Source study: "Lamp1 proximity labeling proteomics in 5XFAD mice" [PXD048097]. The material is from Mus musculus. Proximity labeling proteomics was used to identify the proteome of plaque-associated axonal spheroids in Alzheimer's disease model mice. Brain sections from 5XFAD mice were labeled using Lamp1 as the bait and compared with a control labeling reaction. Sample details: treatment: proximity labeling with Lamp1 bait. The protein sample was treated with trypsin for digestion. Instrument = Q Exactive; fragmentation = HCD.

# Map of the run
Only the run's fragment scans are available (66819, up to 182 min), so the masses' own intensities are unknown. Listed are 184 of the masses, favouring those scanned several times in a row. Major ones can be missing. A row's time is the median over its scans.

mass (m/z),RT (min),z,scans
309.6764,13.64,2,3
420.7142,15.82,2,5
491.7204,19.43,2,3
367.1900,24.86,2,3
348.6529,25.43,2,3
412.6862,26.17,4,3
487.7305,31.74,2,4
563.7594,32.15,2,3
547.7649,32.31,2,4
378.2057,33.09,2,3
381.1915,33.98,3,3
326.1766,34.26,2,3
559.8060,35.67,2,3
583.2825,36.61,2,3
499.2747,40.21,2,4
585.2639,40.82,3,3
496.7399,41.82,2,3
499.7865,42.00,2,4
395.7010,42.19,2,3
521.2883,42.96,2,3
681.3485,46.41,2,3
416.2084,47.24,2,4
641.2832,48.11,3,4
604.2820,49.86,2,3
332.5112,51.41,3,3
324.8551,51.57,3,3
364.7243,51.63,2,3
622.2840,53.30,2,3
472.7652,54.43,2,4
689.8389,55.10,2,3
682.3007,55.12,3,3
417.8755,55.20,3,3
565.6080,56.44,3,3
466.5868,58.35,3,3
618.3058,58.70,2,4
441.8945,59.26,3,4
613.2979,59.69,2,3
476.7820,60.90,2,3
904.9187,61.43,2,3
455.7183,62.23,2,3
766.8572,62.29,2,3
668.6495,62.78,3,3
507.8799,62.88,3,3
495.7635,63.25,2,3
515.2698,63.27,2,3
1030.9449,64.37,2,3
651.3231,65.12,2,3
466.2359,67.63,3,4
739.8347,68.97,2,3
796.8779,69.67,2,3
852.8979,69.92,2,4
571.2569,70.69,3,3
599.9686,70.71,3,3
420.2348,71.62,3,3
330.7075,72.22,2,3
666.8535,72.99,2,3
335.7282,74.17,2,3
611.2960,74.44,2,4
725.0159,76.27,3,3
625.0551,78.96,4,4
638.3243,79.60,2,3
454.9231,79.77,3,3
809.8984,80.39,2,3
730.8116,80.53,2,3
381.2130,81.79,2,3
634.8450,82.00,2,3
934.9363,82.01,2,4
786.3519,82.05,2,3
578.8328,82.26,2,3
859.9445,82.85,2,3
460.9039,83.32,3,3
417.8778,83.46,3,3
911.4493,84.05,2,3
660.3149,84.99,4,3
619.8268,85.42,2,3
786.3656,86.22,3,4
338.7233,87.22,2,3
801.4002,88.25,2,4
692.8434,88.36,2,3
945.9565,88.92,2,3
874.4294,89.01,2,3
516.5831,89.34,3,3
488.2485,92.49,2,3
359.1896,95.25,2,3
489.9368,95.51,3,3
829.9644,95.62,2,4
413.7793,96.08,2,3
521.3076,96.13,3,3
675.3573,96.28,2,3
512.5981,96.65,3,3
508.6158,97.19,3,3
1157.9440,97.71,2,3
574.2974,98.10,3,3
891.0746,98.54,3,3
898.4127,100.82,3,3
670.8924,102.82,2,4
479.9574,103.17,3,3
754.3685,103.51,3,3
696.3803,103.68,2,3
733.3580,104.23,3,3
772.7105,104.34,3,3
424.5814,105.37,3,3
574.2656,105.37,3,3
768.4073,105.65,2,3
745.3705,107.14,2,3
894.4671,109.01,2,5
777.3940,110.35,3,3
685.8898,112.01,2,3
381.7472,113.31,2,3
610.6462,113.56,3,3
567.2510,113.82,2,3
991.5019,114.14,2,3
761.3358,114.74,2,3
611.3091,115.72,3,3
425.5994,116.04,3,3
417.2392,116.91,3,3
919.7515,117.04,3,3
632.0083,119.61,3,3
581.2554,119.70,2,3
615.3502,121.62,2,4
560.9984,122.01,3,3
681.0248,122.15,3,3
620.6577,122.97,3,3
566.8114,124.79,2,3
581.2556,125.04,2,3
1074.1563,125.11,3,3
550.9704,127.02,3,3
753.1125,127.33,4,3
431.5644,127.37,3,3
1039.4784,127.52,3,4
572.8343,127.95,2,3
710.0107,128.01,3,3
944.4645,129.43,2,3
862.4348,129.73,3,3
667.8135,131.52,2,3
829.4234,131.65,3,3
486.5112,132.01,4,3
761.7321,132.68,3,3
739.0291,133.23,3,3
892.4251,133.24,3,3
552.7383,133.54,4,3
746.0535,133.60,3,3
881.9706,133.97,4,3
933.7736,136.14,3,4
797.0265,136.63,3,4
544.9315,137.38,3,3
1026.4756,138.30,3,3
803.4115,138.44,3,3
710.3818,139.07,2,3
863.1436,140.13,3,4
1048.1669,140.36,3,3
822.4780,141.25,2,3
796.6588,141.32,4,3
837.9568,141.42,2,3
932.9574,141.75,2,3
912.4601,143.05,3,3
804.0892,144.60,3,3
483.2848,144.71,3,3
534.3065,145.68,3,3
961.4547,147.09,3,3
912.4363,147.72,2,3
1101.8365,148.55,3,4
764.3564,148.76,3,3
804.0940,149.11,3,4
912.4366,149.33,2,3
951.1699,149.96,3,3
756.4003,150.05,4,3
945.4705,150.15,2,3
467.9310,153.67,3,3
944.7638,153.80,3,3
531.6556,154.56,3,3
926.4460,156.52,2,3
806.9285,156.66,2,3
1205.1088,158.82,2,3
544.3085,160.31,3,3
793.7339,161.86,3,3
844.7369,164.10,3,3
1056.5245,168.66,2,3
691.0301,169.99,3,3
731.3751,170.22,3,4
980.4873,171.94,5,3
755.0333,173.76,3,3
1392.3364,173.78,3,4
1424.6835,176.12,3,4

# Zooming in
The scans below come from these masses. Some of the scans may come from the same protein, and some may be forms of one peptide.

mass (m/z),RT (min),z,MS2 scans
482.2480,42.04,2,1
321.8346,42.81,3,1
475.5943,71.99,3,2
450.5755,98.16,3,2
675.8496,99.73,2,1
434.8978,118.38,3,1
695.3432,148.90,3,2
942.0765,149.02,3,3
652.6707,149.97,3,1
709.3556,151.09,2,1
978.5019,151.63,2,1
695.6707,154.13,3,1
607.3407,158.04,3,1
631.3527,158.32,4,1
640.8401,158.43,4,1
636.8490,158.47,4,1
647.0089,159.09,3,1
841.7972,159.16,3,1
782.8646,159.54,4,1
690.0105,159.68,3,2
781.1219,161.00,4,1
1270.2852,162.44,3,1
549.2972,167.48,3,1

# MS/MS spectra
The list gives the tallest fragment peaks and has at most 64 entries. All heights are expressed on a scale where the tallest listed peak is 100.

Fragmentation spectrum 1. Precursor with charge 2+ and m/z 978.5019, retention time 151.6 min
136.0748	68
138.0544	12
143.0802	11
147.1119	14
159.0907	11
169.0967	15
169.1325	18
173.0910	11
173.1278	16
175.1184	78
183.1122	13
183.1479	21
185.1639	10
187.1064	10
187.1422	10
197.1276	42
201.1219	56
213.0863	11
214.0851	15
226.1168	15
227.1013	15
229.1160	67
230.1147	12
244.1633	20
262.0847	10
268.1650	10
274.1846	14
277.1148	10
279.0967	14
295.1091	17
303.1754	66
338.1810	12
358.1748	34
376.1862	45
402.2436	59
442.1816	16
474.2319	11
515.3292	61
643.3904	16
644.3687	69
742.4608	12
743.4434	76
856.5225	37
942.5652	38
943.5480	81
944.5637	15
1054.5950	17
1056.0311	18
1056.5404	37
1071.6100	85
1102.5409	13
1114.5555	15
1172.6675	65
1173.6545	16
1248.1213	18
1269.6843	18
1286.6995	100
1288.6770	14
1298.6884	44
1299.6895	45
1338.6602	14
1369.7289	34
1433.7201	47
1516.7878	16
Sequences that fit:
1) EVFFM(+15.99)NTQSIVQ(+0.98)LVQR - 0.99
Protein: Acetyl-CoA carboxylase 1 (Acaca, Q5SWU9) (or a close relative)
Explained peaks: 175.1184 [y1 +R]; 303.1754 [y2 +Q]; 402.2436 [y3 +V]; 515.3292 [y4 +L]; 644.3687 [y5 +Q(+0.98)]; 743.4434 [y6 +V]; 856.5225 [y7 +I]; 943.5480 [y8 +S]; 1071.6100 [y9 +Q]; 1172.6675 [y10 +T]; 1286.6995 [y11 +N]; 1433.7201 [y12 +M(+15.99)]; 229.1160 [b2 +EV]; 376.1862 [b3 +F]; 1054.5950 [y9-NH3]; 1269.6843 [y11-NH3]; 1369.7289 [y12-CH4SO]; 358.1748 [b3-H2O]; 201.1219 [a2]; 262.0847 [internal M(+15.99)N]; 295.1091 [internal FM(+15.99)]

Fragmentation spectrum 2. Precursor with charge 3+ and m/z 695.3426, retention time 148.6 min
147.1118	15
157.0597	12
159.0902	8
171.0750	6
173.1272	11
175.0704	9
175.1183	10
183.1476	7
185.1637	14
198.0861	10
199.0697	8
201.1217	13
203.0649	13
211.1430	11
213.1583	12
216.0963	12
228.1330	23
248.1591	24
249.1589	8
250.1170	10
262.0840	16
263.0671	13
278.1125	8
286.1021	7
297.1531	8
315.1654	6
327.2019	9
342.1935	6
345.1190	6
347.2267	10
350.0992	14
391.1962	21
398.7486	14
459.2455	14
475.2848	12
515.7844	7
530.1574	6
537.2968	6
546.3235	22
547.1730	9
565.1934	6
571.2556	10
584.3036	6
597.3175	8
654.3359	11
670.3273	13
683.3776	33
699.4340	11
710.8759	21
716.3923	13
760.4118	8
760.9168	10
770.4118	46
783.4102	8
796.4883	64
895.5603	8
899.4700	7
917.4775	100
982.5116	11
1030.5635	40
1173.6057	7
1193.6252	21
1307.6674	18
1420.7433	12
Sequences that fit:
1) SDM(+15.99)NTVLNYIFSHAQVTK - 0.99
Protein: Acetyl-CoA carboxylase 1 (Acaca, Q5SWU9)
Explained peaks: 147.1118 [y1 +K]; 248.1591 [y2 +T]; 347.2267 [y3 +V]; 475.2848 [y4 +Q]; 546.3235 [y5 +A]; 683.3776 [y6 +H]; 342.1935 [y6++]; 770.4118 [y7 +S]; 917.4775 [y8 +F]; 459.2455 [y8++]; 1030.5635 [y9 +I]; 515.7844 [y9++]; 1193.6252 [y10 +Y]; 597.3175 [y10++]; 1307.6674 [y11 +N]; 654.3359 [y11++]; 1420.7433 [y12 +L]; 710.8759 [y12++]; 760.4118 [y13++ +V]; 203.0649 [b2 +SD]; 350.0992 [b3 +M(+15.99)]; 565.1934 [b5 +NT]; 899.4700 [y8-H2O]; 286.1021 [b3-CH4SO]; 547.1730 [b5-H2O]; 175.0704 [a2]; 173.1272 [internal TV-CO]; 185.1637 [internal VL-CO]; 198.0861 [internal NT-H2O]; 201.1217 [internal TV]; 213.1583 [internal VL]; 216.0963 [internal NT]; 228.1330 [internal LN]; 250.1170 [internal NY-CO]; 262.0840 [internal M(+15.99)N]; 263.0671 [internal DM(+15.99)]; 278.1125 [internal NY]; 297.1531 [internal NTV-H2O]; 315.1654 [internal NTV]; 327.2019 [internal VLN]; 391.1962 [internal LNY]; 760.9168 [y13++ isotope]

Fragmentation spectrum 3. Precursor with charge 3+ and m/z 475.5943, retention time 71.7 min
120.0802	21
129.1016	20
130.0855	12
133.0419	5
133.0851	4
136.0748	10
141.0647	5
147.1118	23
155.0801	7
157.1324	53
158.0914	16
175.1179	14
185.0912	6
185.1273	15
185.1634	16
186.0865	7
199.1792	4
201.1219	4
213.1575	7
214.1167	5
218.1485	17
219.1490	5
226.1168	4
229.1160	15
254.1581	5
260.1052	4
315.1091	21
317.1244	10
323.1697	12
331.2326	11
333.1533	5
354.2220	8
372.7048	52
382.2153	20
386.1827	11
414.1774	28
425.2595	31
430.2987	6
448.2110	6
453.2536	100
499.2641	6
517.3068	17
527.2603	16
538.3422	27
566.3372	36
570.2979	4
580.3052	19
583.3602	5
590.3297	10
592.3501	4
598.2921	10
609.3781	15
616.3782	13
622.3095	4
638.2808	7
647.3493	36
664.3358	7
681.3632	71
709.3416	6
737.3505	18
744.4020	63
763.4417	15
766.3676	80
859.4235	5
Sequences that fit:
1) RPGAALDPGC(+57.02)VIAK - 0.99
Protein: Acetyl-CoA carboxylase 1 (Acaca, Q5SWU9)
Explained peaks: 147.1118 [y1 +K]; 218.1485 [y2 +A]; 331.2326 [y3 +I]; 430.2987 [y4 +V]; 590.3297 [y5 +C(+57.02)]; 647.3493 [y6 +G]; 744.4020 [y7 +P]; 372.7048 [y7++]; 859.4235 [y8 +D]; 254.1581 [b2 +RP]; 382.2153 [b4 +GA]; 453.2536 [b5 +A]; 566.3372 [b6 +L]; 681.3632 [b7 +D]; 129.1016 [y1-H2O]; 130.0855 [y1-NH3]; 201.1219 [y2-NH3]; 664.3358 [b7-NH3]; 354.2220 [a4]; 425.2595 [a5]; 538.3422 [a6]; 155.0801 [internal PG]; 157.1324 [internal AL-CO]; 185.1273 [internal AL]; 185.1634 [internal VI-CO]; 213.1575 [internal VI]; 226.1168 [internal PGA]; 229.1160 [internal LD]; 260.1052 [internal C(+57.02)V]; 315.1091 [internal PGC(+57.02)]; 317.1244 [internal GC(+57.02)V]; 414.1774 [internal PGC(+57.02)V]; 527.2603 [internal PGC(+57.02)VI]; 133.0419 [immonium C(cam)]

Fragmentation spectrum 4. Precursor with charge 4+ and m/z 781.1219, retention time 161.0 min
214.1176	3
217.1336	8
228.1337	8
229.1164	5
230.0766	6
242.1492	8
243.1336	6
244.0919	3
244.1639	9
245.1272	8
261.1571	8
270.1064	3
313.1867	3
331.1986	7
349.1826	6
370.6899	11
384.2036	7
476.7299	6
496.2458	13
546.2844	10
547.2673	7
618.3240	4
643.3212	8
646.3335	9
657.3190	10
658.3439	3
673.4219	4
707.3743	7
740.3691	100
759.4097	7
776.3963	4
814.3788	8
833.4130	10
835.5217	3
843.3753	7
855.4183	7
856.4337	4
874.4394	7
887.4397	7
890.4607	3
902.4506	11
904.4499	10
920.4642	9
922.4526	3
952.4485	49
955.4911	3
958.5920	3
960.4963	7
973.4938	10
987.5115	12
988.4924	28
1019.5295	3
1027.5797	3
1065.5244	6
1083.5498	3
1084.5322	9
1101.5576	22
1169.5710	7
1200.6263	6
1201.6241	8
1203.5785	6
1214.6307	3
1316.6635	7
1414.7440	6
Sequences that fit:
1) VFHYVLDNLVNVM(+15.99)N(+0.98)GYC(+57.02)LPDPFFSSR via the M+1 peak - 0.70
2) VFHYVLDNLVN(+0.98)VM(+15.99)NGYC(+57.02)LPDPFFSSR via the M+1 peak - 0.20
3) none of these - 0.10
Protein: Acetyl-CoA carboxylase 1 (Acaca, Q5SWU9)
Explained peaks under the best match: 349.1826 [y3 +SSR]; 496.2458 [y4 +F]; 643.3212 [y5 +F]; 740.3691 [y6 +P]; 370.6899 [y6++]; 952.4485 [y8 +PD]; 476.7299 [y8++]; 1065.5244 [y9 +L]; 384.2036 [b3 +VFH]; 547.2673 [b4 +Y]; 646.3335 [b5 +V]; 759.4097 [b6 +L]; 874.4394 [b7 +D]; 988.4924 [b8 +N]; 1101.5576 [b9 +L]; 1200.6263 [b10 +V]; 707.3743 [b12++ +NV]; 245.1272 [y2-NH3]; 856.4337 [b7-H2O]; 1083.5498 [b9-H2O]; 1084.5322 [b9-NH3]; 960.4963 [a8]; 214.1176 [internal VN]; 228.1337 [internal NL]; 229.1164 [internal LD]; 230.0766 [internal DN]; 313.1867 [internal VNV]; 1201.6241 [b10 isotope]

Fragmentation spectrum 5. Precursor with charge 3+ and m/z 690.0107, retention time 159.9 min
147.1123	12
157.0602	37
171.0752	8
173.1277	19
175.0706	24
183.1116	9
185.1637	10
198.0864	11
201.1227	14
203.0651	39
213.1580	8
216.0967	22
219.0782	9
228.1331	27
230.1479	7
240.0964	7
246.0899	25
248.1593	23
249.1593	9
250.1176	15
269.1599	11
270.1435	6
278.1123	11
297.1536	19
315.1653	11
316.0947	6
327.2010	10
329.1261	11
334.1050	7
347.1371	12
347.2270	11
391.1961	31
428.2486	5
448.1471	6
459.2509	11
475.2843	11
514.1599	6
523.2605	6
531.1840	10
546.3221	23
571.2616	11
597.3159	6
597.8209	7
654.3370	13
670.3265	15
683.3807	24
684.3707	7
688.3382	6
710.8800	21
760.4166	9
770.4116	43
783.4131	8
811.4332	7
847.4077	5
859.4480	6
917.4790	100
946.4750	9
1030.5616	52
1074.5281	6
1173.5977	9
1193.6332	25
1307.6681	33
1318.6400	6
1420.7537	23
Against scan 2, the neutral mass is about 16.00 Da lighter. Recurring here: that scan's y9, y10, y10++, y11, y11++, y12, y12++ and y13++. Shifted by that mass: that scan's b3 to 334.1050.
Sequences that fit:
1) SDMNTVLNYIFSHAQVTK - 0.99
Protein: Acetyl-CoA carboxylase 1 (Acaca, Q5SWU9)
Explained peaks: 147.1123 [y1 +K]; 248.1593 [y2 +T]; 347.2270 [y3 +V]; 475.2843 [y4 +Q]; 546.3221 [y5 +A]; 683.3807 [y6 +H]; 770.4116 [y7 +S]; 917.4790 [y8 +F]; 1030.5616 [y9 +I]; 1193.6332 [y10 +Y]; 597.3159 [y10++]; 1307.6681 [y11 +N]; 654.3370 [y11++]; 1420.7537 [y12 +L]; 710.8800 [y12++]; 760.4166 [y13++ +V]; 203.0651 [b2 +SD]; 334.1050 [b3 +M]; 448.1471 [b4 +N]; 230.1479 [y2-H2O]; 859.4480 [y15-NH3++]; 316.0947 [b3-H2O]; 531.1840 [b5-H2O]; 175.0706 [a2]; 173.1277 [internal TV-CO]; 183.1116 [internal TV-H2O]; 185.1637 [internal VL-CO]; 198.0864 [internal NT-H2O]; 201.1227 [internal TV]; 213.1580 [internal VL]; 216.0967 [internal NT]; 228.1331 [internal LN]; 246.0899 [internal MN]; 250.1176 [internal NY-CO]; 278.1123 [internal NY]; 297.1536 [internal NTV-H2O]; 315.1653 [internal NTV]; 327.2010 [internal VLN]; 329.1261 [internal MNT-H2O]; 347.1371 [internal MNT]; 391.1961 [internal LNY]; 428.2486 [internal NTVL]; 597.8209 [y10++ isotope]

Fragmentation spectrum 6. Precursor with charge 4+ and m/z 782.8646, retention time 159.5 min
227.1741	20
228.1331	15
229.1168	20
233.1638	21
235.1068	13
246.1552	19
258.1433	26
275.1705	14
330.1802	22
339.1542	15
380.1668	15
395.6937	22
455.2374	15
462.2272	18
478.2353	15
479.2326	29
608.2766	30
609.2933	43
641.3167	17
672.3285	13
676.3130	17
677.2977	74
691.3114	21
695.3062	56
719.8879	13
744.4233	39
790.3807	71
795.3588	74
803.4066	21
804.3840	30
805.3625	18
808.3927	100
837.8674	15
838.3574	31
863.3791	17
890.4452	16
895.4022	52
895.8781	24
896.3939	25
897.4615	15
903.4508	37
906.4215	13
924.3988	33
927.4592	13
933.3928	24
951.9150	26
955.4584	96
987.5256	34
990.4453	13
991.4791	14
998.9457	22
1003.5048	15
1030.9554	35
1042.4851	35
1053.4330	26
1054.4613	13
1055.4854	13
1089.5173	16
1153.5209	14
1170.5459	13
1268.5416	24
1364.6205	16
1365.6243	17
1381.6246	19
Sequences that fit:
1) HNQVESIFLSAIDM(+15.99)YGHQFC(+47.98)IENLQK - 0.90
Protein: Acetyl-CoA carboxylase 1 (Acaca, Q5SWU9)
Explained peaks: 275.1705 [y2 +QK]; 744.4233 [y6]; 1042.4851 [y8 +FC(+47.98)]; 1170.5459 [y9 +Q]; 1364.6205 [y11 +GH]; 837.8674 [y13++ +M(+15.99)Y]; 951.9150 [y15++ +ID]; 1030.9554 [y17++ +SA]; 380.1668 [b3 +HNQ]; 479.2326 [b4 +V]; 608.2766 [b5 +E]; 695.3062 [b6 +S]; 808.3927 [b7 +I]; 955.4584 [b8 +F]; 478.2353 [b8++]; 258.1433 [y2-NH3]; 1153.5209 [y9-NH3]; 677.2977 [b6-H2O]; 339.1542 [b6-H2O++]; 790.3807 [b7-H2O]; 395.6937 [b7-H2O++]; 927.4592 [a8]; 228.1331 [internal QV]; 229.1168 [internal VE]; 1365.6243 [y11 isotope]

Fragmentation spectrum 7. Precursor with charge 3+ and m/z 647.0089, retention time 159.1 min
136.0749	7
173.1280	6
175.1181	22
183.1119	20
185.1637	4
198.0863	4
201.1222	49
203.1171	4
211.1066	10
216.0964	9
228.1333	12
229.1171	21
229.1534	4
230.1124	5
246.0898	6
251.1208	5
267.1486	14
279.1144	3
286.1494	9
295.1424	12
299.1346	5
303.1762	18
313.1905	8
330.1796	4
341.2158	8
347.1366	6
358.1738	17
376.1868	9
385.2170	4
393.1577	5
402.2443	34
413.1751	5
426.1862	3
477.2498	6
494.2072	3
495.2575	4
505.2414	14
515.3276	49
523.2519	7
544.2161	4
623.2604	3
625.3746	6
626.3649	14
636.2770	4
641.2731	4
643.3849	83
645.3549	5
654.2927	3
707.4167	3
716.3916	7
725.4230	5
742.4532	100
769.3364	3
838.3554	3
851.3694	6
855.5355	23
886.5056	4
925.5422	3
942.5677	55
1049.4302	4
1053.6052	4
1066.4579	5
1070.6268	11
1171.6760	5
Compared with scan 1, this peptide measures about 16.98 Da lighter. Shared peaks include that scan's b2, b3, y1, y2, y3 and y4.
Sequences that fit:
1) EVFFMNTQSIVQLVQR - 0.99
Protein: Acetyl-CoA carboxylase 1 (Acaca, Q5SWU9) (or a close relative)
Explained peaks: 175.1181 [y1 +R]; 303.1762 [y2 +Q]; 402.2443 [y3 +V]; 515.3276 [y4 +L]; 643.3849 [y5 +Q]; 742.4532 [y6 +V]; 855.5355 [y7 +I]; 942.5677 [y8 +S]; 1070.6268 [y9 +Q]; 1171.6760 [y10 +T]; 229.1171 [b2 +EV]; 376.1868 [b3 +F]; 523.2519 [b4 +F]; 654.2927 [b5 +M]; 286.1494 [y2-NH3]; 385.2170 [y3-NH3]; 626.3649 [y5-NH3]; 725.4230 [y6-NH3]; 925.5422 [y8-NH3]; 1053.6052 [y9-NH3]; 211.1066 [b2-H2O]; 358.1738 [b3-H2O]; 505.2414 [b4-H2O]; 636.2770 [b5-H2O]; 851.3694 [b7-H2O]; 1066.4579 [b9-H2O]; 201.1222 [a2]; 495.2575 [a4]; 198.0863 [internal NT-H2O]; 216.0964 [internal NT]; 228.1333 [internal VQ]; 230.1124 [internal TQ]; 246.0898 [internal MN]; 251.1208 [internal FM-CO]; 267.1486 [internal FF-CO]; 279.1144 [internal FM]; 295.1424 [internal FF]; 341.2158 [internal IVQ]; 347.1366 [internal MNT]; 393.1577 [internal FMN]; 494.2072 [internal FMNT]

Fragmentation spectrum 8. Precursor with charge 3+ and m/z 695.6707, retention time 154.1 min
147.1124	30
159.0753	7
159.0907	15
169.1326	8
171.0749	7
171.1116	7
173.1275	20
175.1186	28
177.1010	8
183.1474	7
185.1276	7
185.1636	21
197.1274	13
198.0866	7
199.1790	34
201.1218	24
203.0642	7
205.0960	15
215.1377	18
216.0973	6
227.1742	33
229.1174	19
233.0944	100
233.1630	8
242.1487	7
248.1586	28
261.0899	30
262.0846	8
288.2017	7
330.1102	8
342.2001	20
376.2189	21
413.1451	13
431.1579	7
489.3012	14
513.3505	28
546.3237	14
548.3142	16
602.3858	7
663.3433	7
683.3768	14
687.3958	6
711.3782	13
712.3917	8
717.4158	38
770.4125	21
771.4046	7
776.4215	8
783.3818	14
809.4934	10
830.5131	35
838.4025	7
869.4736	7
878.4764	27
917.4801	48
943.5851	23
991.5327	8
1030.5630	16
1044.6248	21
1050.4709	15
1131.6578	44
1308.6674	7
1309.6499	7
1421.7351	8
Compared with scan 2, the neutral mass is about 0.98 Da heavier. Shared peaks include scan 2's y1, y2, y5, y6, y6++, y7, y8 and y9. Moved by the same mass, divided by the ion's charge: that scan's y11 to 1308.6674, y12 to 1421.7351, y12++ to 711.3782.
Sequences that fit:
1) SDM(+15.99)NTVLN(+0.98)YIFSHAQVTK - 0.95
Protein: Acetyl-CoA carboxylase 1 (Acaca, Q5SWU9)
Explained peaks: 147.1124 [y1 +K]; 248.1586 [y2 +T]; 546.3237 [y5 +AQV]; 683.3768 [y6 +H]; 342.2001 [y6++]; 770.4125 [y7 +S]; 917.4801 [y8 +F]; 1030.5630 [y9 +I]; 1308.6674 [y11 +N(+0.98)Y]; 1421.7351 [y12 +L]; 711.3782 [y12++]; 203.0642 [b2 +SD]

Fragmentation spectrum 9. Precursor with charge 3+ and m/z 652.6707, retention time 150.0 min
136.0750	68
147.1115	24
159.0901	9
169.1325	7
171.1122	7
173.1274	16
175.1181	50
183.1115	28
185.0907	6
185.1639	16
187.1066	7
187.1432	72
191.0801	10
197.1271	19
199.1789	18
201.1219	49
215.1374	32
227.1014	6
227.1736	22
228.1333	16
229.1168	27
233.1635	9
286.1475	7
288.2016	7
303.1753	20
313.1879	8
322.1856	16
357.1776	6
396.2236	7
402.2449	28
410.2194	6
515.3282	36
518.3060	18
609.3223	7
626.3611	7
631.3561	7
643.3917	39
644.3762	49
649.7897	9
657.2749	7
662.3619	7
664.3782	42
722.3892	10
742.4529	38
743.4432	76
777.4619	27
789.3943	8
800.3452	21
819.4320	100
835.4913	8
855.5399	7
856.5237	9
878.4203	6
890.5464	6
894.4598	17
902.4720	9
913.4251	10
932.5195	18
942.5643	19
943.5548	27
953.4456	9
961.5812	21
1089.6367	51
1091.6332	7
Sequences that fit:
1) EVFFM(+15.99)NTQSIVQLVQR via the M+1 peak - 0.40
2) EVFFM(+15.99)N(+0.98)TQSIVQLVQR - 0.20
3) EVFFM(+15.99)NTQSIVQ(+0.98)LVQR - 0.15
4) EVFFM(+15.99)NTQ(+0.98)SIVQLVQR - 0.10
Protein: Acetyl-CoA carboxylase 1 (Acaca, Q5SWU9) (or a close relative)
Explained peaks under the best match: 175.1181 [y1 +R]; 303.1753 [y2 +Q]; 402.2449 [y3 +V]; 515.3282 [y4 +L]; 643.3917 [y5 +Q]; 742.4529 [y6 +V]; 855.5399 [y7 +I]; 942.5643 [y8 +S]; 609.3223 [y15+++]; 229.1168 [b2 +EV]; 286.1475 [y2-NH3]; 626.3611 [y5-NH3]; 201.1219 [a2]

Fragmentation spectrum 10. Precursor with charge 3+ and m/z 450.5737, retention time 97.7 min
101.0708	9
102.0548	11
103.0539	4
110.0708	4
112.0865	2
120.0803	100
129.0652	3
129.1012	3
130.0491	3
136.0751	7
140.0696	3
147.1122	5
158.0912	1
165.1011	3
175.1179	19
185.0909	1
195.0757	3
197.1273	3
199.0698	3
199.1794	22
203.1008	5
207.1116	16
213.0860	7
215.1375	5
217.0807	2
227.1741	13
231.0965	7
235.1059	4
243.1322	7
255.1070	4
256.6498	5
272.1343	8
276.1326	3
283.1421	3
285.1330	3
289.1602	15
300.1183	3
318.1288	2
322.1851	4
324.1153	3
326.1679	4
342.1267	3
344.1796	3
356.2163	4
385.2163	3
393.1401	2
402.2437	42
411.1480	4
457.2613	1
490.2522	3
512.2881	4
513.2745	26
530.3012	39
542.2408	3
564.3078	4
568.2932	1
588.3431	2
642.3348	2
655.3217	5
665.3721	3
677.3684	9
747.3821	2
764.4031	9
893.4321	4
Sequences that fit:
1) LLETESFQLNR - 0.99
Protein: Acetyl-CoA carboxylase 1 (Acaca, Q5SWU9)
Explained peaks: 175.1179 [y1 +R]; 289.1602 [y2 +N]; 402.2437 [y3 +L]; 530.3012 [y4 +Q]; 677.3684 [y5 +F]; 764.4031 [y6 +S]; 227.1741 [b2 +LL]; 356.2163 [b3 +E]; 457.2613 [b4 +T]; 158.0912 [y1-NH3]; 272.1343 [y2-NH3]; 385.2163 [y3-NH3]; 512.2881 [y4-H2O]; 513.2745 [y4-NH3]; 568.2932 [b5-H2O]; 655.3217 [b6-H2O]; 199.1794 [a2]; 199.0698 [internal ES-H2O]; 203.1008 [internal ET-CO]; 207.1116 [internal SF-CO]; 213.0860 [internal ET-H2O]; 215.1375 [internal LE-CO]; 217.0807 [internal ES]; 231.0965 [internal ET]; 235.1059 [internal SF]; 243.1322 [internal LE]; 276.1326 [internal FQ]; 300.1183 [internal TES-H2O]; 318.1288 [internal TES]; 326.1679 [internal LET-H2O]; 344.1796 [internal LET]; 101.0708 [immonium Q]; 102.0548 [immonium E]; 112.0865 [immonium R-NH3]; 120.0803 [immonium F]

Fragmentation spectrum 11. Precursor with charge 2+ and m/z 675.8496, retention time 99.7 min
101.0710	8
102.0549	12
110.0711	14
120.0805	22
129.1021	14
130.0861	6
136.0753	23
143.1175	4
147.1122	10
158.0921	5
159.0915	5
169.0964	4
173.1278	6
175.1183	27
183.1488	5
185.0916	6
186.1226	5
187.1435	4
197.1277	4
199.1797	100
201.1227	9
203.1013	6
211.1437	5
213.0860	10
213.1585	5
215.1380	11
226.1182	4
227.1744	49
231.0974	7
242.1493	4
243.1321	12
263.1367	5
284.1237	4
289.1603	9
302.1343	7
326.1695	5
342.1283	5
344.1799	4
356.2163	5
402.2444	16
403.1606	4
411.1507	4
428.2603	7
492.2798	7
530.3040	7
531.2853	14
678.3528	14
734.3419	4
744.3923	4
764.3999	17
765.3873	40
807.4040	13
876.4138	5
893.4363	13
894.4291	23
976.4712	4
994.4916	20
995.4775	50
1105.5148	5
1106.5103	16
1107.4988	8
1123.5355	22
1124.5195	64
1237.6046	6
Relative to scan 10, the neutral mass is about 0.99 Da heavier. The peaks in common include scan 10's b2, b3, y1, y2 and y3. Shifted by that mass: that scan's y4 to 531.2853, y5 to 678.3528, y6 to 765.3873.
Sequences that fit:
1) LLETESFQ(+0.98)LNR - 0.98
Protein: Acetyl-CoA carboxylase 1 (Acaca, Q5SWU9)
Explained peaks: 175.1183 [y1 +R]; 289.1603 [y2 +N]; 402.2444 [y3 +L]; 531.2853 [y4 +Q(+0.98)]; 678.3528 [y5 +F]; 765.3873 [y6 +S]; 894.4291 [y7 +E]; 995.4775 [y8 +T]; 1124.5195 [y9 +E]; 1237.6046 [y10 +L]; 227.1744 [b2 +LL]; 356.2163 [b3 +E]; 158.0921 [y1-NH3]; 876.4138 [y7-H2O]; 1106.5103 [y9-H2O]; 1107.4988 [y9-NH3]; 199.1797 [a2]; 203.1013 [internal ET-CO]; 213.0860 [internal ET-H2O]; 215.1380 [internal LE-CO]; 231.0974 [internal ET]; 243.1321 [internal LE]; 326.1695 [internal LET-H2O]; 344.1799 [internal LET]; 102.0549 [immonium E]; 120.0805 [immonium F]

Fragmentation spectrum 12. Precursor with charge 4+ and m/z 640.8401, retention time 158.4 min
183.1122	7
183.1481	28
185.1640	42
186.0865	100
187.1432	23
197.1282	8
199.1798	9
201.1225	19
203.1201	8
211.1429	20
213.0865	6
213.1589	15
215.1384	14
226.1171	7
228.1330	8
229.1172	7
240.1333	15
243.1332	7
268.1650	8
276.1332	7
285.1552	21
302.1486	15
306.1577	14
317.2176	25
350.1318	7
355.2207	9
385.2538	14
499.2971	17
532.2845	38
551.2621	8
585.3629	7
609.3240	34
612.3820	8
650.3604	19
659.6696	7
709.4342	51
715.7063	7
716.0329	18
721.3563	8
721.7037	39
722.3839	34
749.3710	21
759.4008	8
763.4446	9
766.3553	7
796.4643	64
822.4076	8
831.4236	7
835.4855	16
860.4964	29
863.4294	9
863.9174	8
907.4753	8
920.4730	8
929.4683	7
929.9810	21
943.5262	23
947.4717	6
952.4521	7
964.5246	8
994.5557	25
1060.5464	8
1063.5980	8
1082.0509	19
Sequences that fit:
1) GQVLPAHTLLNTVDVELIYEGIK plus a potassium ion in place of a proton (+37.956 Da), site not determined - 0.40
2) none of these - 0.60
Protein: Acetyl-CoA carboxylase 1 (Acaca, Q5SWU9), if the peptide is right
Explained peaks: 317.2176 [y3 +GIK]; 609.3240 [y5 +YE]; 835.4855 [y7 +LI]; 964.5246 [y8 +E]; 1063.5980 [y9 +V]; 822.4076 [y14++]; 929.4683 [y16++ +TL]; 1082.0509 [y19++ +PAH]; 721.7037 [y19+++]; 759.4008 [y20+++ +L]; 186.0865 [b2 +GQ]; 285.1552 [b3 +V]; 749.3710 [b14++]; 863.4294 [b16++ +VE]; 920.4730 [y16-H2O++]; 350.1318 [internal YEG]

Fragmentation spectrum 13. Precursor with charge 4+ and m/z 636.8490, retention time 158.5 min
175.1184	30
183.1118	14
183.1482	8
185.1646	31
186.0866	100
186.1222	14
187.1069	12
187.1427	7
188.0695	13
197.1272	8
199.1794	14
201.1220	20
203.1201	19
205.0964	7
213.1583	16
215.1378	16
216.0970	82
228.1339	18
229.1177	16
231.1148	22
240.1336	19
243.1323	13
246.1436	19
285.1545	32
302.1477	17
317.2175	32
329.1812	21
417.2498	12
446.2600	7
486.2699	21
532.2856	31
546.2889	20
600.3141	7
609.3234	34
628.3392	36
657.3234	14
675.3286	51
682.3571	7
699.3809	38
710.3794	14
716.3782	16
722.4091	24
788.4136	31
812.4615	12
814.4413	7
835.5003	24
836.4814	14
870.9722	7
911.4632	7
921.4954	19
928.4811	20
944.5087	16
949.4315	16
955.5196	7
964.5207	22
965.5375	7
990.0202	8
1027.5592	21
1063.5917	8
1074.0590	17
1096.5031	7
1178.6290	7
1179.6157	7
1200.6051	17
Sequences that fit:
1) GQVLPAHTLLNTVDVELIYEGIK with a sodium ion in place of a proton (+21.982 Da) (unlocalised) - 0.90
Protein: Acetyl-CoA carboxylase 1 (Acaca, Q5SWU9)
Explained peaks: 317.2175 [y3 +GIK]; 446.2600 [y4 +E]; 609.3234 [y5 +Y]; 722.4091 [y6 +I]; 835.5003 [y7 +L]; 964.5207 [y8 +E]; 1063.5917 [y9 +V]; 1200.6051 [y10 +D(+21.98)]; 814.4413 [y14++]; 870.9722 [y15++ +L]; 921.4954 [y16++ +T]; 990.0202 [y17++ +H]; 1074.0590 [y19++ +PA]; 716.3782 [y19+++]; 186.0866 [b2 +GQ]; 285.1545 [b3 +V]; 329.1812 [internal LNT]

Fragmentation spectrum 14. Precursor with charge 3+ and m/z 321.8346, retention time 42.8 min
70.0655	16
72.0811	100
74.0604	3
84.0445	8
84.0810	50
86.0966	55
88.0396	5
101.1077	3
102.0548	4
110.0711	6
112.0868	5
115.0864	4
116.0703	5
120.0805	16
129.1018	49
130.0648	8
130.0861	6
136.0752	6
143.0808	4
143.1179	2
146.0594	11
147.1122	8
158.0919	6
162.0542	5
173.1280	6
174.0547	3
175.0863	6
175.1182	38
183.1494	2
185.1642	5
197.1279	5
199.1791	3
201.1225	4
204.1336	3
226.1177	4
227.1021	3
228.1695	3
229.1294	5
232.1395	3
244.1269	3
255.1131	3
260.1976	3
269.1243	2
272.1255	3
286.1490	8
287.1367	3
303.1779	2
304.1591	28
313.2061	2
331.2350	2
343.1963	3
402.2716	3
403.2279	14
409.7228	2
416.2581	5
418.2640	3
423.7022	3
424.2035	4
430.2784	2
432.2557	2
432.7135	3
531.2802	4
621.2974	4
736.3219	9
Sequences that fit:
1) VKDW(+31.99)VER - 0.90
Protein: Acetyl-CoA carboxylase 1 (Acaca, Q5SWU9)
Explained peaks: 175.1182 [y1 +R]; 304.1591 [y2 +E]; 403.2279 [y3 +V]; 621.2974 [y4 +W(+31.99)]; 736.3219 [y5 +D]; 432.7135 [y6++ +K]; 228.1695 [b2 +VK]; 343.1963 [b3 +D]; 158.0919 [y1-NH3]; 286.1490 [y2-H2O]; 287.1367 [y2-NH3]; 423.7022 [y6-H2O++]; 424.2035 [y6-NH3++]; 72.0811 [immonium V]; 84.0445 [immonium E-H2O]; 84.0810 [immonium K-NH3]; 88.0396 [immonium D]; 101.1077 [immonium K]; 102.0548 [immonium E]; 112.0868 [immonium R-NH3]

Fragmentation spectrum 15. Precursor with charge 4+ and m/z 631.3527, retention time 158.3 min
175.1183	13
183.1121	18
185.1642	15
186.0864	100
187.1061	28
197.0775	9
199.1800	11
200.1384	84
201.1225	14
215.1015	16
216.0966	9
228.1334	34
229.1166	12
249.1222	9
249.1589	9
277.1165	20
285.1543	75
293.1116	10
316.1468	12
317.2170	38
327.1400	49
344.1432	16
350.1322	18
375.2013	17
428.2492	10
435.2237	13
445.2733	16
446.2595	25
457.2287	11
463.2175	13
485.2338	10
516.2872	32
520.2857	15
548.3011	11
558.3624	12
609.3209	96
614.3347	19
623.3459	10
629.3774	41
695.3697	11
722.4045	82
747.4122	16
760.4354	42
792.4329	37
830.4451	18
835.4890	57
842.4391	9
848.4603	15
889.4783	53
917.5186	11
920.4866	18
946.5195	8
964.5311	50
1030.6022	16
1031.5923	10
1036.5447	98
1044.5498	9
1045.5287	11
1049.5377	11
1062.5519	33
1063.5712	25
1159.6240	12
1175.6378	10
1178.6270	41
Relative to scan 13, the neutral mass is about 21.99 Da lighter. The peaks in common include scan 13's b2, b3, y3, y4, y5, y6, y7 and y8. Shifted by that mass: that scan's y10 to 1178.6270.
Sequences that fit:
1) GQVLPAHTLLNTVDVELIYEGIK - 0.99
Protein: Acetyl-CoA carboxylase 1 (Acaca, Q5SWU9)
Explained peaks: 317.2170 [y3 +GIK]; 446.2595 [y4 +E]; 609.3209 [y5 +Y]; 722.4045 [y6 +I]; 835.4890 [y7 +L]; 964.5311 [y8 +E]; 1178.6270 [y10 +DV]; 186.0864 [b2 +GQ]; 285.1543 [b3 +V]; 917.5186 [b9]; 1030.6022 [b10 +L]; 623.3459 [b12++ +NT]; 428.2492 [y4-H2O]; 946.5195 [y8-H2O]; 316.1468 [internal TVD]; 344.1432 [internal DVE]; 350.1322 [internal YEG]; 457.2287 [internal DVEL]; 463.2175 [internal IYEG]; 520.2857 [internal PAHTL]
Looks chimeric with: QNLEPLFEQYINNLR [z=3] - 175.1183 [y1]; 485.2338 [b4]; 516.2872 [y4]; 695.3697 [b6]; 792.4329 [y6]; 842.4391 [b7]; 920.4866 [y7]; 1049.5377 [y8]

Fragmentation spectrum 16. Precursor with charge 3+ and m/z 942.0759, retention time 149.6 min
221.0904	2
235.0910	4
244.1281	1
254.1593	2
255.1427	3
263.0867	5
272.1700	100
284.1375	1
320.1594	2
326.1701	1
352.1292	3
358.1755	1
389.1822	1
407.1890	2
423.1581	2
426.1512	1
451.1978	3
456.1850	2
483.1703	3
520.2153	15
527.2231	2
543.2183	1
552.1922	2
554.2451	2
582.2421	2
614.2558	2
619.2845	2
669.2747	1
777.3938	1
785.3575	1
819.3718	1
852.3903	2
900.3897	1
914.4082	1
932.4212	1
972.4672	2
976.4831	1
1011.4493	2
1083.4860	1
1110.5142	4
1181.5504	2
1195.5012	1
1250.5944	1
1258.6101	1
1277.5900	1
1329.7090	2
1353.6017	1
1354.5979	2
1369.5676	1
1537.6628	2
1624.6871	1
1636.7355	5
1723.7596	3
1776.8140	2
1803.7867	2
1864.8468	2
Sequences that fit:
1) MMYGVSPWGDAPIDFENSAHVPC(+47.98)PR - 0.40
2) none of these - 0.60
Protein: Acetyl-CoA carboxylase 1 (Acaca, Q5SWU9), if the peptide is right
Explained peaks: 272.1700 [y2 +PR]; 423.1581 [y3 +C(+47.98)]; 520.2153 [y4 +P]; 619.2845 [y5 +V]; 914.4082 [y8 +SAH]; 263.0867 [b2 +MM]; 426.1512 [b3 +Y]; 483.1703 [b4 +G]; 582.2421 [b5 +V]; 669.2747 [b6 +S]; 254.1593 [y2-H2O]; 255.1427 [y2-NH3]; 235.0910 [a2]; 554.2451 [a5]; 221.0904 [internal YG]; 244.1281 [internal GVS]; 284.1375 [internal PW]; 320.1594 [internal YGV]; 326.1701 [internal PID]; 352.1292 [internal MYG]; 407.1890 [internal YGVS]; 451.1978 [internal MYGV]; 456.1850 [internal PWGD]; 527.2231 [internal PWGDA]

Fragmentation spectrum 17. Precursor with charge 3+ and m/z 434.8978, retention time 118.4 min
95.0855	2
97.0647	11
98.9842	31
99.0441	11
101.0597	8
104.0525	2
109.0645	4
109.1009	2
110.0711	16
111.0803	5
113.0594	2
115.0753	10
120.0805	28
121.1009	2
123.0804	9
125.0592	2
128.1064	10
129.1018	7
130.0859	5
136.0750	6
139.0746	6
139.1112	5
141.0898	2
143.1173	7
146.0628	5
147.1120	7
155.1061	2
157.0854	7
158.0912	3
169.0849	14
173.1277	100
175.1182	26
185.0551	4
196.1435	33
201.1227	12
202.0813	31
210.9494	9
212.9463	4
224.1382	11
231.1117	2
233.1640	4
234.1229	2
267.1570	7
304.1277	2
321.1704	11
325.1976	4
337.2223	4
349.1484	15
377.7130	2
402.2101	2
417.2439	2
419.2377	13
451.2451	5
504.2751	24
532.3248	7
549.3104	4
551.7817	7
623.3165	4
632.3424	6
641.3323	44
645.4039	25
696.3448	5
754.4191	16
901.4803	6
Sequences that fit:
1) SISNFLHSLER - 0.99
Protein: Acetyl-CoA carboxylase 1 (Acaca, Q5SWU9)
Explained peaks: 175.1182 [y1 +R]; 417.2439 [y3 +LE]; 504.2751 [y4 +S]; 641.3323 [y5 +H]; 321.1704 [y5++]; 754.4191 [y6 +L]; 377.7130 [y6++]; 901.4803 [y7 +F]; 451.2451 [y7++]; 551.7817 [y9++ +SN]; 201.1227 [b2 +SI]; 158.0912 [y1-NH3]; 623.3165 [y5-H2O]; 173.1277 [a2]; 202.0813 [internal SN]; 349.1484 [internal SNF]; 110.0711 [immonium H]; 120.0805 [immonium F]

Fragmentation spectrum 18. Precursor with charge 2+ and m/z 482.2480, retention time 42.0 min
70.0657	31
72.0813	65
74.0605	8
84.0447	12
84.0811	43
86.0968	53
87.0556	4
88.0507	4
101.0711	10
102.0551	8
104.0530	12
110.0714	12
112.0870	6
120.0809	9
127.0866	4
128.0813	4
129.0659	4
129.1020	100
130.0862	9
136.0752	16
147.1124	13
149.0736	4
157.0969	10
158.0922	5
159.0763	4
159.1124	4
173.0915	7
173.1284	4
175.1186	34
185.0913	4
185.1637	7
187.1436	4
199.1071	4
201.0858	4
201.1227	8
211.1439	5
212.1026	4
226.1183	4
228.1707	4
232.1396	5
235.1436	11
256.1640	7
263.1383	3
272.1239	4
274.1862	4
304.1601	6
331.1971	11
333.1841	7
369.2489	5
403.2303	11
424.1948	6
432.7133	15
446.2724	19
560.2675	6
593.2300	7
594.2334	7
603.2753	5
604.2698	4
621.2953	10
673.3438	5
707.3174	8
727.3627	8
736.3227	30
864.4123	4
Same neutral mass as scan 14, in a different charge state. The peaks in common include scan 14's b2, y1, y2, y3, y4, y5 and y6++.
Sequences that fit:
1) VKDW(+31.99)VER - 0.90
Protein: Acetyl-CoA carboxylase 1 (Acaca, Q5SWU9)
Explained peaks: 175.1186 [y1 +R]; 304.1601 [y2 +E]; 403.2303 [y3 +V]; 621.2953 [y4 +W(+31.99)]; 736.3227 [y5 +D]; 864.4123 [y6 +K]; 432.7133 [y6++]; 228.1707 [b2 +VK]; 158.0922 [y1-NH3]; 604.2698 [y4-NH3]; 424.1948 [y6-NH3++]; 211.1439 [b2-NH3]; 72.0813 [immonium V]; 84.0447 [immonium E-H2O]; 84.0811 [immonium K-NH3]; 102.0551 [immonium E]; 112.0870 [immonium R-NH3]

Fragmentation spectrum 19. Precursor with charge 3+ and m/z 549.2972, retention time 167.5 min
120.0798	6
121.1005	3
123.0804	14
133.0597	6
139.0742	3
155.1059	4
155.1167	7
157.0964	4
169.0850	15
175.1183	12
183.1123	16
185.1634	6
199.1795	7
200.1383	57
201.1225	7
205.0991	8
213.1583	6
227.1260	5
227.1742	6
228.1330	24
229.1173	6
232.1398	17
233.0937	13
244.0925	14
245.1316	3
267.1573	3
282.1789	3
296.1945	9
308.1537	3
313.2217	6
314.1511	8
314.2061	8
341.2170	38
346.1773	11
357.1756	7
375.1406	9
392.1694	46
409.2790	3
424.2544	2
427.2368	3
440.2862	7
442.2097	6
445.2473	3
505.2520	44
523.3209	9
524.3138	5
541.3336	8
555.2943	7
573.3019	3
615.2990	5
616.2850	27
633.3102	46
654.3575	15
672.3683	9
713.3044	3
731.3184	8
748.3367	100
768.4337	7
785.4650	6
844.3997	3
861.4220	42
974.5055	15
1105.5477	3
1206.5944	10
Sequences that fit:
1) NLLVTMLIDQLC(+57.02)GR - 0.99
Protein: Acetyl-CoA carboxylase 1 (Acaca, Q5SWU9)
Explained peaks: 175.1183 [y1 +R]; 232.1398 [y2 +G]; 392.1694 [y3 +C(+57.02)]; 505.2520 [y4 +L]; 633.3102 [y5 +Q]; 748.3367 [y6 +D]; 861.4220 [y7 +I]; 974.5055 [y8 +L]; 1105.5477 [y9 +M]; 1206.5944 [y10 +T]; 228.1330 [b2 +NL]; 341.2170 [b3 +L]; 440.2862 [b4 +V]; 541.3336 [b5 +T]; 672.3683 [b6 +M]; 785.4650 [b7 +L]; 375.1406 [y3-NH3]; 616.2850 [y5-NH3]; 731.3184 [y6-NH3]; 844.3997 [y7-NH3]; 523.3209 [b5-H2O]; 654.3575 [b6-H2O]; 768.4337 [b7-NH3]; 200.1383 [a2]; 313.2217 [a3]; 183.1123 [internal VT-H2O]; 185.1634 [internal LV-CO]; 199.1795 [internal LL-CO]; 201.1225 [internal VT]; 205.0991 [internal TM-CO]; 213.1583 [internal LV]; 227.1742 [internal LL]; 229.1173 [internal ID]; 233.0937 [internal TM]; 244.0925 [internal DQ]; 245.1316 [internal ML]; 296.1945 [internal LVT-H2O]; 314.2061 [internal LVT]; 346.1773 [internal TML]; 357.1756 [internal IDQ]; 445.2473 [internal LVTM]

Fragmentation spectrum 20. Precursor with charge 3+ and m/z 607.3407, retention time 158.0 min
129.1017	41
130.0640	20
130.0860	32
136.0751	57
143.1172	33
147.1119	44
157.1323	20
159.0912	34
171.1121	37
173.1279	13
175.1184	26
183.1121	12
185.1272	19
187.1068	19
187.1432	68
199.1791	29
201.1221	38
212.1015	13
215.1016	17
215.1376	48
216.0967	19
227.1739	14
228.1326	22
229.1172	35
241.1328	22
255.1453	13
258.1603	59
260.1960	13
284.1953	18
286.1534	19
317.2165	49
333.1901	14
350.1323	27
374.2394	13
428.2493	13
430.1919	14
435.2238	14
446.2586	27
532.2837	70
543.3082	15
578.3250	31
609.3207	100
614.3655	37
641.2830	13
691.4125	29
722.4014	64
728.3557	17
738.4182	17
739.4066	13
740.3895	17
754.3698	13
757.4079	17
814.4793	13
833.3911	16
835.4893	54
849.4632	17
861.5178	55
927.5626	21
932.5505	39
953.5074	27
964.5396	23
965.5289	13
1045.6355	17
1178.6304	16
Against scan 15, the neutral mass is about 702.38 Da lighter. Recurring here: scan 15's y3, y4, y5, y6, y7, y8 and y10. Shifted by that mass: scan 15's b9 to 215.1376 (b2 here).
Sequences that fit:
1) TLLNTVDVELIYEGIK - 0.99
Protein: Acetyl-CoA carboxylase 1 (Acaca, Q5SWU9)
Explained peaks: 147.1119 [y1 +K]; 260.1960 [y2 +I]; 317.2165 [y3 +G]; 446.2586 [y4 +E]; 609.3207 [y5 +Y]; 722.4014 [y6 +I]; 835.4893 [y7 +L]; 964.5396 [y8 +E]; 1178.6304 [y10 +DV]; 215.1376 [b2 +TL]; 543.3082 [b5 +LNT]; 757.4079 [b7 +VD]; 129.1017 [y1-H2O]; 130.0860 [y1-NH3]; 428.2493 [y4-H2O]; 187.1432 [a2]; 350.1323 [internal YEG]; 430.1919 [internal NTVD]; 136.0751 [immonium Y]

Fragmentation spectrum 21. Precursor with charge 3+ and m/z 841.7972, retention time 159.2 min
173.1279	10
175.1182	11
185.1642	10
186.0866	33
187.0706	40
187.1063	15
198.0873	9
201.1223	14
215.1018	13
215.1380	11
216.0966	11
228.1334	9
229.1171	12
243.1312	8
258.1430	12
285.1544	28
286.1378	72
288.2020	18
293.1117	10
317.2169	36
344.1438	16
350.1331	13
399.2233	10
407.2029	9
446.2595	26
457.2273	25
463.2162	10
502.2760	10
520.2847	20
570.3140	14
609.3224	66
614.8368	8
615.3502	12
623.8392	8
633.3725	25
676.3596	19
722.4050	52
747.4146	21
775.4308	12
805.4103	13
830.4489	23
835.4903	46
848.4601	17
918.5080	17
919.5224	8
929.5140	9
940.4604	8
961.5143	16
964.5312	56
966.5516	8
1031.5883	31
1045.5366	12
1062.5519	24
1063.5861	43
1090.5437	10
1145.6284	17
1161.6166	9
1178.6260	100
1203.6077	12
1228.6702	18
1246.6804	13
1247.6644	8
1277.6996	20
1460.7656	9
Compared with scan 15, this peptide measures about 0.99 Da heavier. The peaks in common include that scan's y3, y4, y5, y6, y7, y8 and y10. Moved by the same mass, divided by the ion's charge: that scan's b2 to 187.0706, b3 to 286.1378, b9 to 918.5080, b10 to 1031.5883, b12++ to 623.8392.
Sequences that fit:
1) GQ(+0.98)VLPAHTLLNTVDVELIYEGIK - 0.95
Protein: Acetyl-CoA carboxylase 1 (Acaca, Q5SWU9)
Explained peaks: 317.2169 [y3 +GIK]; 446.2595 [y4 +E]; 609.3224 [y5 +Y]; 722.4050 [y6 +I]; 835.4903 [y7 +L]; 964.5312 [y8 +E]; 1063.5861 [y9 +V]; 1178.6260 [y10 +D]; 1277.6996 [y11 +V]; 187.0706 [b2 +GQ(+0.98)]; 286.1378 [b3 +V]; 399.2233 [b4 +L]; 805.4103 [b8]; 918.5080 [b9 +L]; 1031.5883 [b10 +L]; 1145.6284 [b11 +N]; 1246.6804 [b12 +T]; 623.8392 [b12++]; 1460.7656 [b14 +VD]; 1161.6166 [y10-NH3]; 1228.6702 [b12-H2O]; 614.8368 [b12-H2O++]; 258.1430 [a3]; 173.1279 [internal TV-CO]; 187.1063 [internal VD-CO]; 198.0873 [internal NT-H2O]; 201.1223 [internal TV]; 215.1018 [internal VD]; 215.1380 [internal TL]; 216.0966 [internal NT]; 228.1334 [internal LN]; 229.1171 [internal Q(+0.98)V]; 243.1312 [internal EL]; 293.1117 [internal YE]; 344.1438 [internal DVE]; 350.1331 [internal YEG]; 407.2029 [internal PAHT]; 457.2273 [internal DVEL]; 463.2162 [internal IYEG]; 520.2847 [internal PAHTL]; 633.3725 [internal PAHTLL]

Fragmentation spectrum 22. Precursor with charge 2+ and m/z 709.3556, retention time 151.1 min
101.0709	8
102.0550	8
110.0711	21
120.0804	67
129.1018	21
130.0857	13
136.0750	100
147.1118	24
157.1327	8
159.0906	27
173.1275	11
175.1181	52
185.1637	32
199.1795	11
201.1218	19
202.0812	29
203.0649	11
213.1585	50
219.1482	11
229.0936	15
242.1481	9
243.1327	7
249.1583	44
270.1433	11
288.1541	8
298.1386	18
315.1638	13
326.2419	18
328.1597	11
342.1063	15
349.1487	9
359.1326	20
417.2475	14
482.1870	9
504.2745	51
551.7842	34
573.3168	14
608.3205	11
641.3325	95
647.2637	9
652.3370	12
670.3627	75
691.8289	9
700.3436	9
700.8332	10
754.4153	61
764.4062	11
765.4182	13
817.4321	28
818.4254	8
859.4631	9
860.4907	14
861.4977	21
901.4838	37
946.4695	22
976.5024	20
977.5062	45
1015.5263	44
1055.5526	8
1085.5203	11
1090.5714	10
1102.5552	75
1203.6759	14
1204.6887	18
Compared with scan 17, the neutral mass is about 115.03 Da heavier. The peaks in common include scan 17's y1, y3, y4, y5, y6, y7 and y9++.
Sequences that fit:
1) N(+0.98)SISNFLHSLER - 0.85
2) none of these - 0.15
Protein: Acetyl-CoA carboxylase 1 (Acaca, Q5SWU9)
Explained peaks: 175.1181 [y1 +R]; 417.2475 [y3 +LE]; 504.2745 [y4 +S]; 641.3325 [y5 +H]; 754.4153 [y6 +L]; 901.4838 [y7 +F]; 1015.5263 [y8 +N]; 1102.5552 [y9 +S]; 551.7842 [y9++]; 608.3205 [y10++ +I]; 203.0649 [b2 +N(+0.98)S]; 298.1386 [b3-H2O]; 647.2637 [b6-NH3]; 288.1541 [a3]; 700.3436 [p-H2O++]; 700.8332 [p-NH3++]; 173.1275 [internal SI-CO]; 201.1218 [internal SI]; 202.0812 [internal SN]; 243.1327 [internal LE]; 315.1638 [internal ISN]; 349.1487 [internal SNF]; 102.0550 [immonium E]; 110.0711 [immonium H]; 120.0804 [immonium F]

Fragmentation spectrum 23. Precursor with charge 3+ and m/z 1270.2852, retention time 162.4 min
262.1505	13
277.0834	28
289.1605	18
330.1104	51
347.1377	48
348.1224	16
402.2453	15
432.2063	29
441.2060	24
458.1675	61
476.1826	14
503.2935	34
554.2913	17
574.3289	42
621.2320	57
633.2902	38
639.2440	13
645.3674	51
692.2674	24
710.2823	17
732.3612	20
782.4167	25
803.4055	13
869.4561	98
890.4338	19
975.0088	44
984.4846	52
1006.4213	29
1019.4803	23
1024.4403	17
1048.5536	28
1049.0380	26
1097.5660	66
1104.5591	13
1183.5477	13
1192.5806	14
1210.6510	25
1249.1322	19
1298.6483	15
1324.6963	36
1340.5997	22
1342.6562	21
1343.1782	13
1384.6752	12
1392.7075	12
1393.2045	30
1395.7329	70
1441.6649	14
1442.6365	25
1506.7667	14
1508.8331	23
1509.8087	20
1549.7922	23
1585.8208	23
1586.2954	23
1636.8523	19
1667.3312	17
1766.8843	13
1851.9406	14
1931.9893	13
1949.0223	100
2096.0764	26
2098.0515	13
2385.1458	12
Sequences that fit:
1) EM(+15.99)AQYASNITSVLC(+57.02)QFPSQQIANILDSHAATLNR via the M+1 peak - 0.70
2) none of these - 0.30
Protein: Acetyl-CoA carboxylase 1 (Acaca, Q5SWU9), if the peptide is right
Explained peaks: 289.1605 [y2 +NR]; 402.2453 [y3 +L]; 503.2935 [y4 +T]; 574.3289 [y5 +A]; 645.3674 [y6 +A]; 782.4167 [y7 +H]; 869.4561 [y8 +S]; 984.4846 [y9 +D]; 1097.5660 [y10 +L]; 1210.6510 [y11 +I]; 1324.6963 [y12 +N]; 1395.7329 [y13 +A]; 1508.8331 [y14 +I]; 1636.8523 [y15 +Q]; 1851.9406 [y17 +SQ]; 1949.0223 [y18 +P]; 975.0088 [y18++]; 2096.0764 [y19 +F]; 1048.5536 [y19++]; 1192.5806 [y21++ +C(+57.02)Q]; 1249.1322 [y22++ +L]; 1298.6483 [y23++ +V]; 1392.7075 [y25++ +TS]; 1549.7922 [y28++ +SNI]; 277.0834 [b2 +EM(+15.99)]; 348.1224 [b3 +A]; 476.1826 [b4 +Q]; 639.2440 [b5 +Y]; 710.2823 [b6 +A]; 1024.4403 [b9 +SNI]; 1931.9893 [y18-NH3]; 330.1104 [b3-H2O]; 458.1675 [b4-H2O]; 621.2320 [b5-H2O]; 692.2674 [b6-H2O]; 1006.4213 [b9-H2O]; 347.1377 [internal M(+15.99)AQ]; 441.2060 [internal PSQQ]; 554.2913 [internal PSQQI]; 1393.2045 [y25++ isotope]

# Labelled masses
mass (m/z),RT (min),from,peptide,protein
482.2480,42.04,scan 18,VKDW(+31.99)VER,Acaca
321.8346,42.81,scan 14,VKDW(+31.99)VER,Acaca
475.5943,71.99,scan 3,RPGAALDPGC(+57.02)VIAK,Acaca
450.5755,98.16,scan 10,LLETESFQLNR,Acaca
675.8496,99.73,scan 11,LLETESFQ(+0.98)LNR,Acaca
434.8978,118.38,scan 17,SISNFLHSLER,Acaca
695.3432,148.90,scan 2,SDM(+15.99)NTVLNYIFSHAQVTK,Acaca
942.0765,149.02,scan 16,MMYGVSPWGDAPIDFENSAHVPC(+47.98)PR (only a guess),"Acaca, if the peptide is right"
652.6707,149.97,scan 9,EVFFM(+15.99)NTQSIVQLVQR via the M+1 peak (modification uncertain),Acaca (or a close relative)
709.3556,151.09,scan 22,N(+0.98)SISNFLHSLER,Acaca
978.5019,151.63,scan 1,EVFFM(+15.99)NTQSIVQ(+0.98)LVQR,Acaca (or a close relative)
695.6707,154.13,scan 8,SDM(+15.99)NTVLN(+0.98)YIFSHAQVTK,Acaca
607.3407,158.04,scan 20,TLLNTVDVELIYEGIK,Acaca
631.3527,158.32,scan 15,GQVLPAHTLLNTVDVELIYEGIK,Acaca
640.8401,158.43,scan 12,GQVLPAHTLLNTVDVELIYEGIK + a potassium ion in place of a proton (+37.956 Da) (site open) (only a guess),"Acaca, if the peptide is right"
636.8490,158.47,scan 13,GQVLPAHTLLNTVDVELIYEGIK + a sodium ion in place of a proton (+21.982 Da) (site open),Acaca
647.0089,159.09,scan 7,EVFFMNTQSIVQLVQR,Acaca (or a close relative)
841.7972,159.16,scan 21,GQ(+0.98)VLPAHTLLNTVDVELIYEGIK,Acaca
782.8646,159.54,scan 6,HNQVESIFLSAIDM(+15.99)YGHQFC(+47.98)IENLQK,Acaca
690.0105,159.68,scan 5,SDMNTVLNYIFSHAQVTK,Acaca
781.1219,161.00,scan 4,VFHYVLDNLVNVM(+15.99)N(+0.98)GYC(+57.02)LPDPFFSSR via the M+1 peak (uncertain),Acaca
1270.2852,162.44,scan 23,EM(+15.99)AQYASNITSVLC(+57.02)QFPSQQIANILDSHAATLNR via the M+1 peak (uncertain),"Acaca, if the peptide is right"
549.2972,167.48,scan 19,NLLVTMLIDQLC(+57.02)GR,Acaca

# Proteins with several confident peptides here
- Scans 1, 2, 3, 4, 5, 6, 7, 8, 9, 10, 11, 13, 14, 15, 17, 18, 19, 20, 21 and 22: 12 peptides of Acetyl-CoA carboxylase 1 (Acaca, Q5SWU9). These scans cover residues 596-606, 645-679, 803-816, 851-883, 958-973, 1018-1035, 1037-1050 and 1096-1121 of its 2345 residues. 1 of the peptides could also come from a close relative. Scans 12, 16 and 23 may belong here too.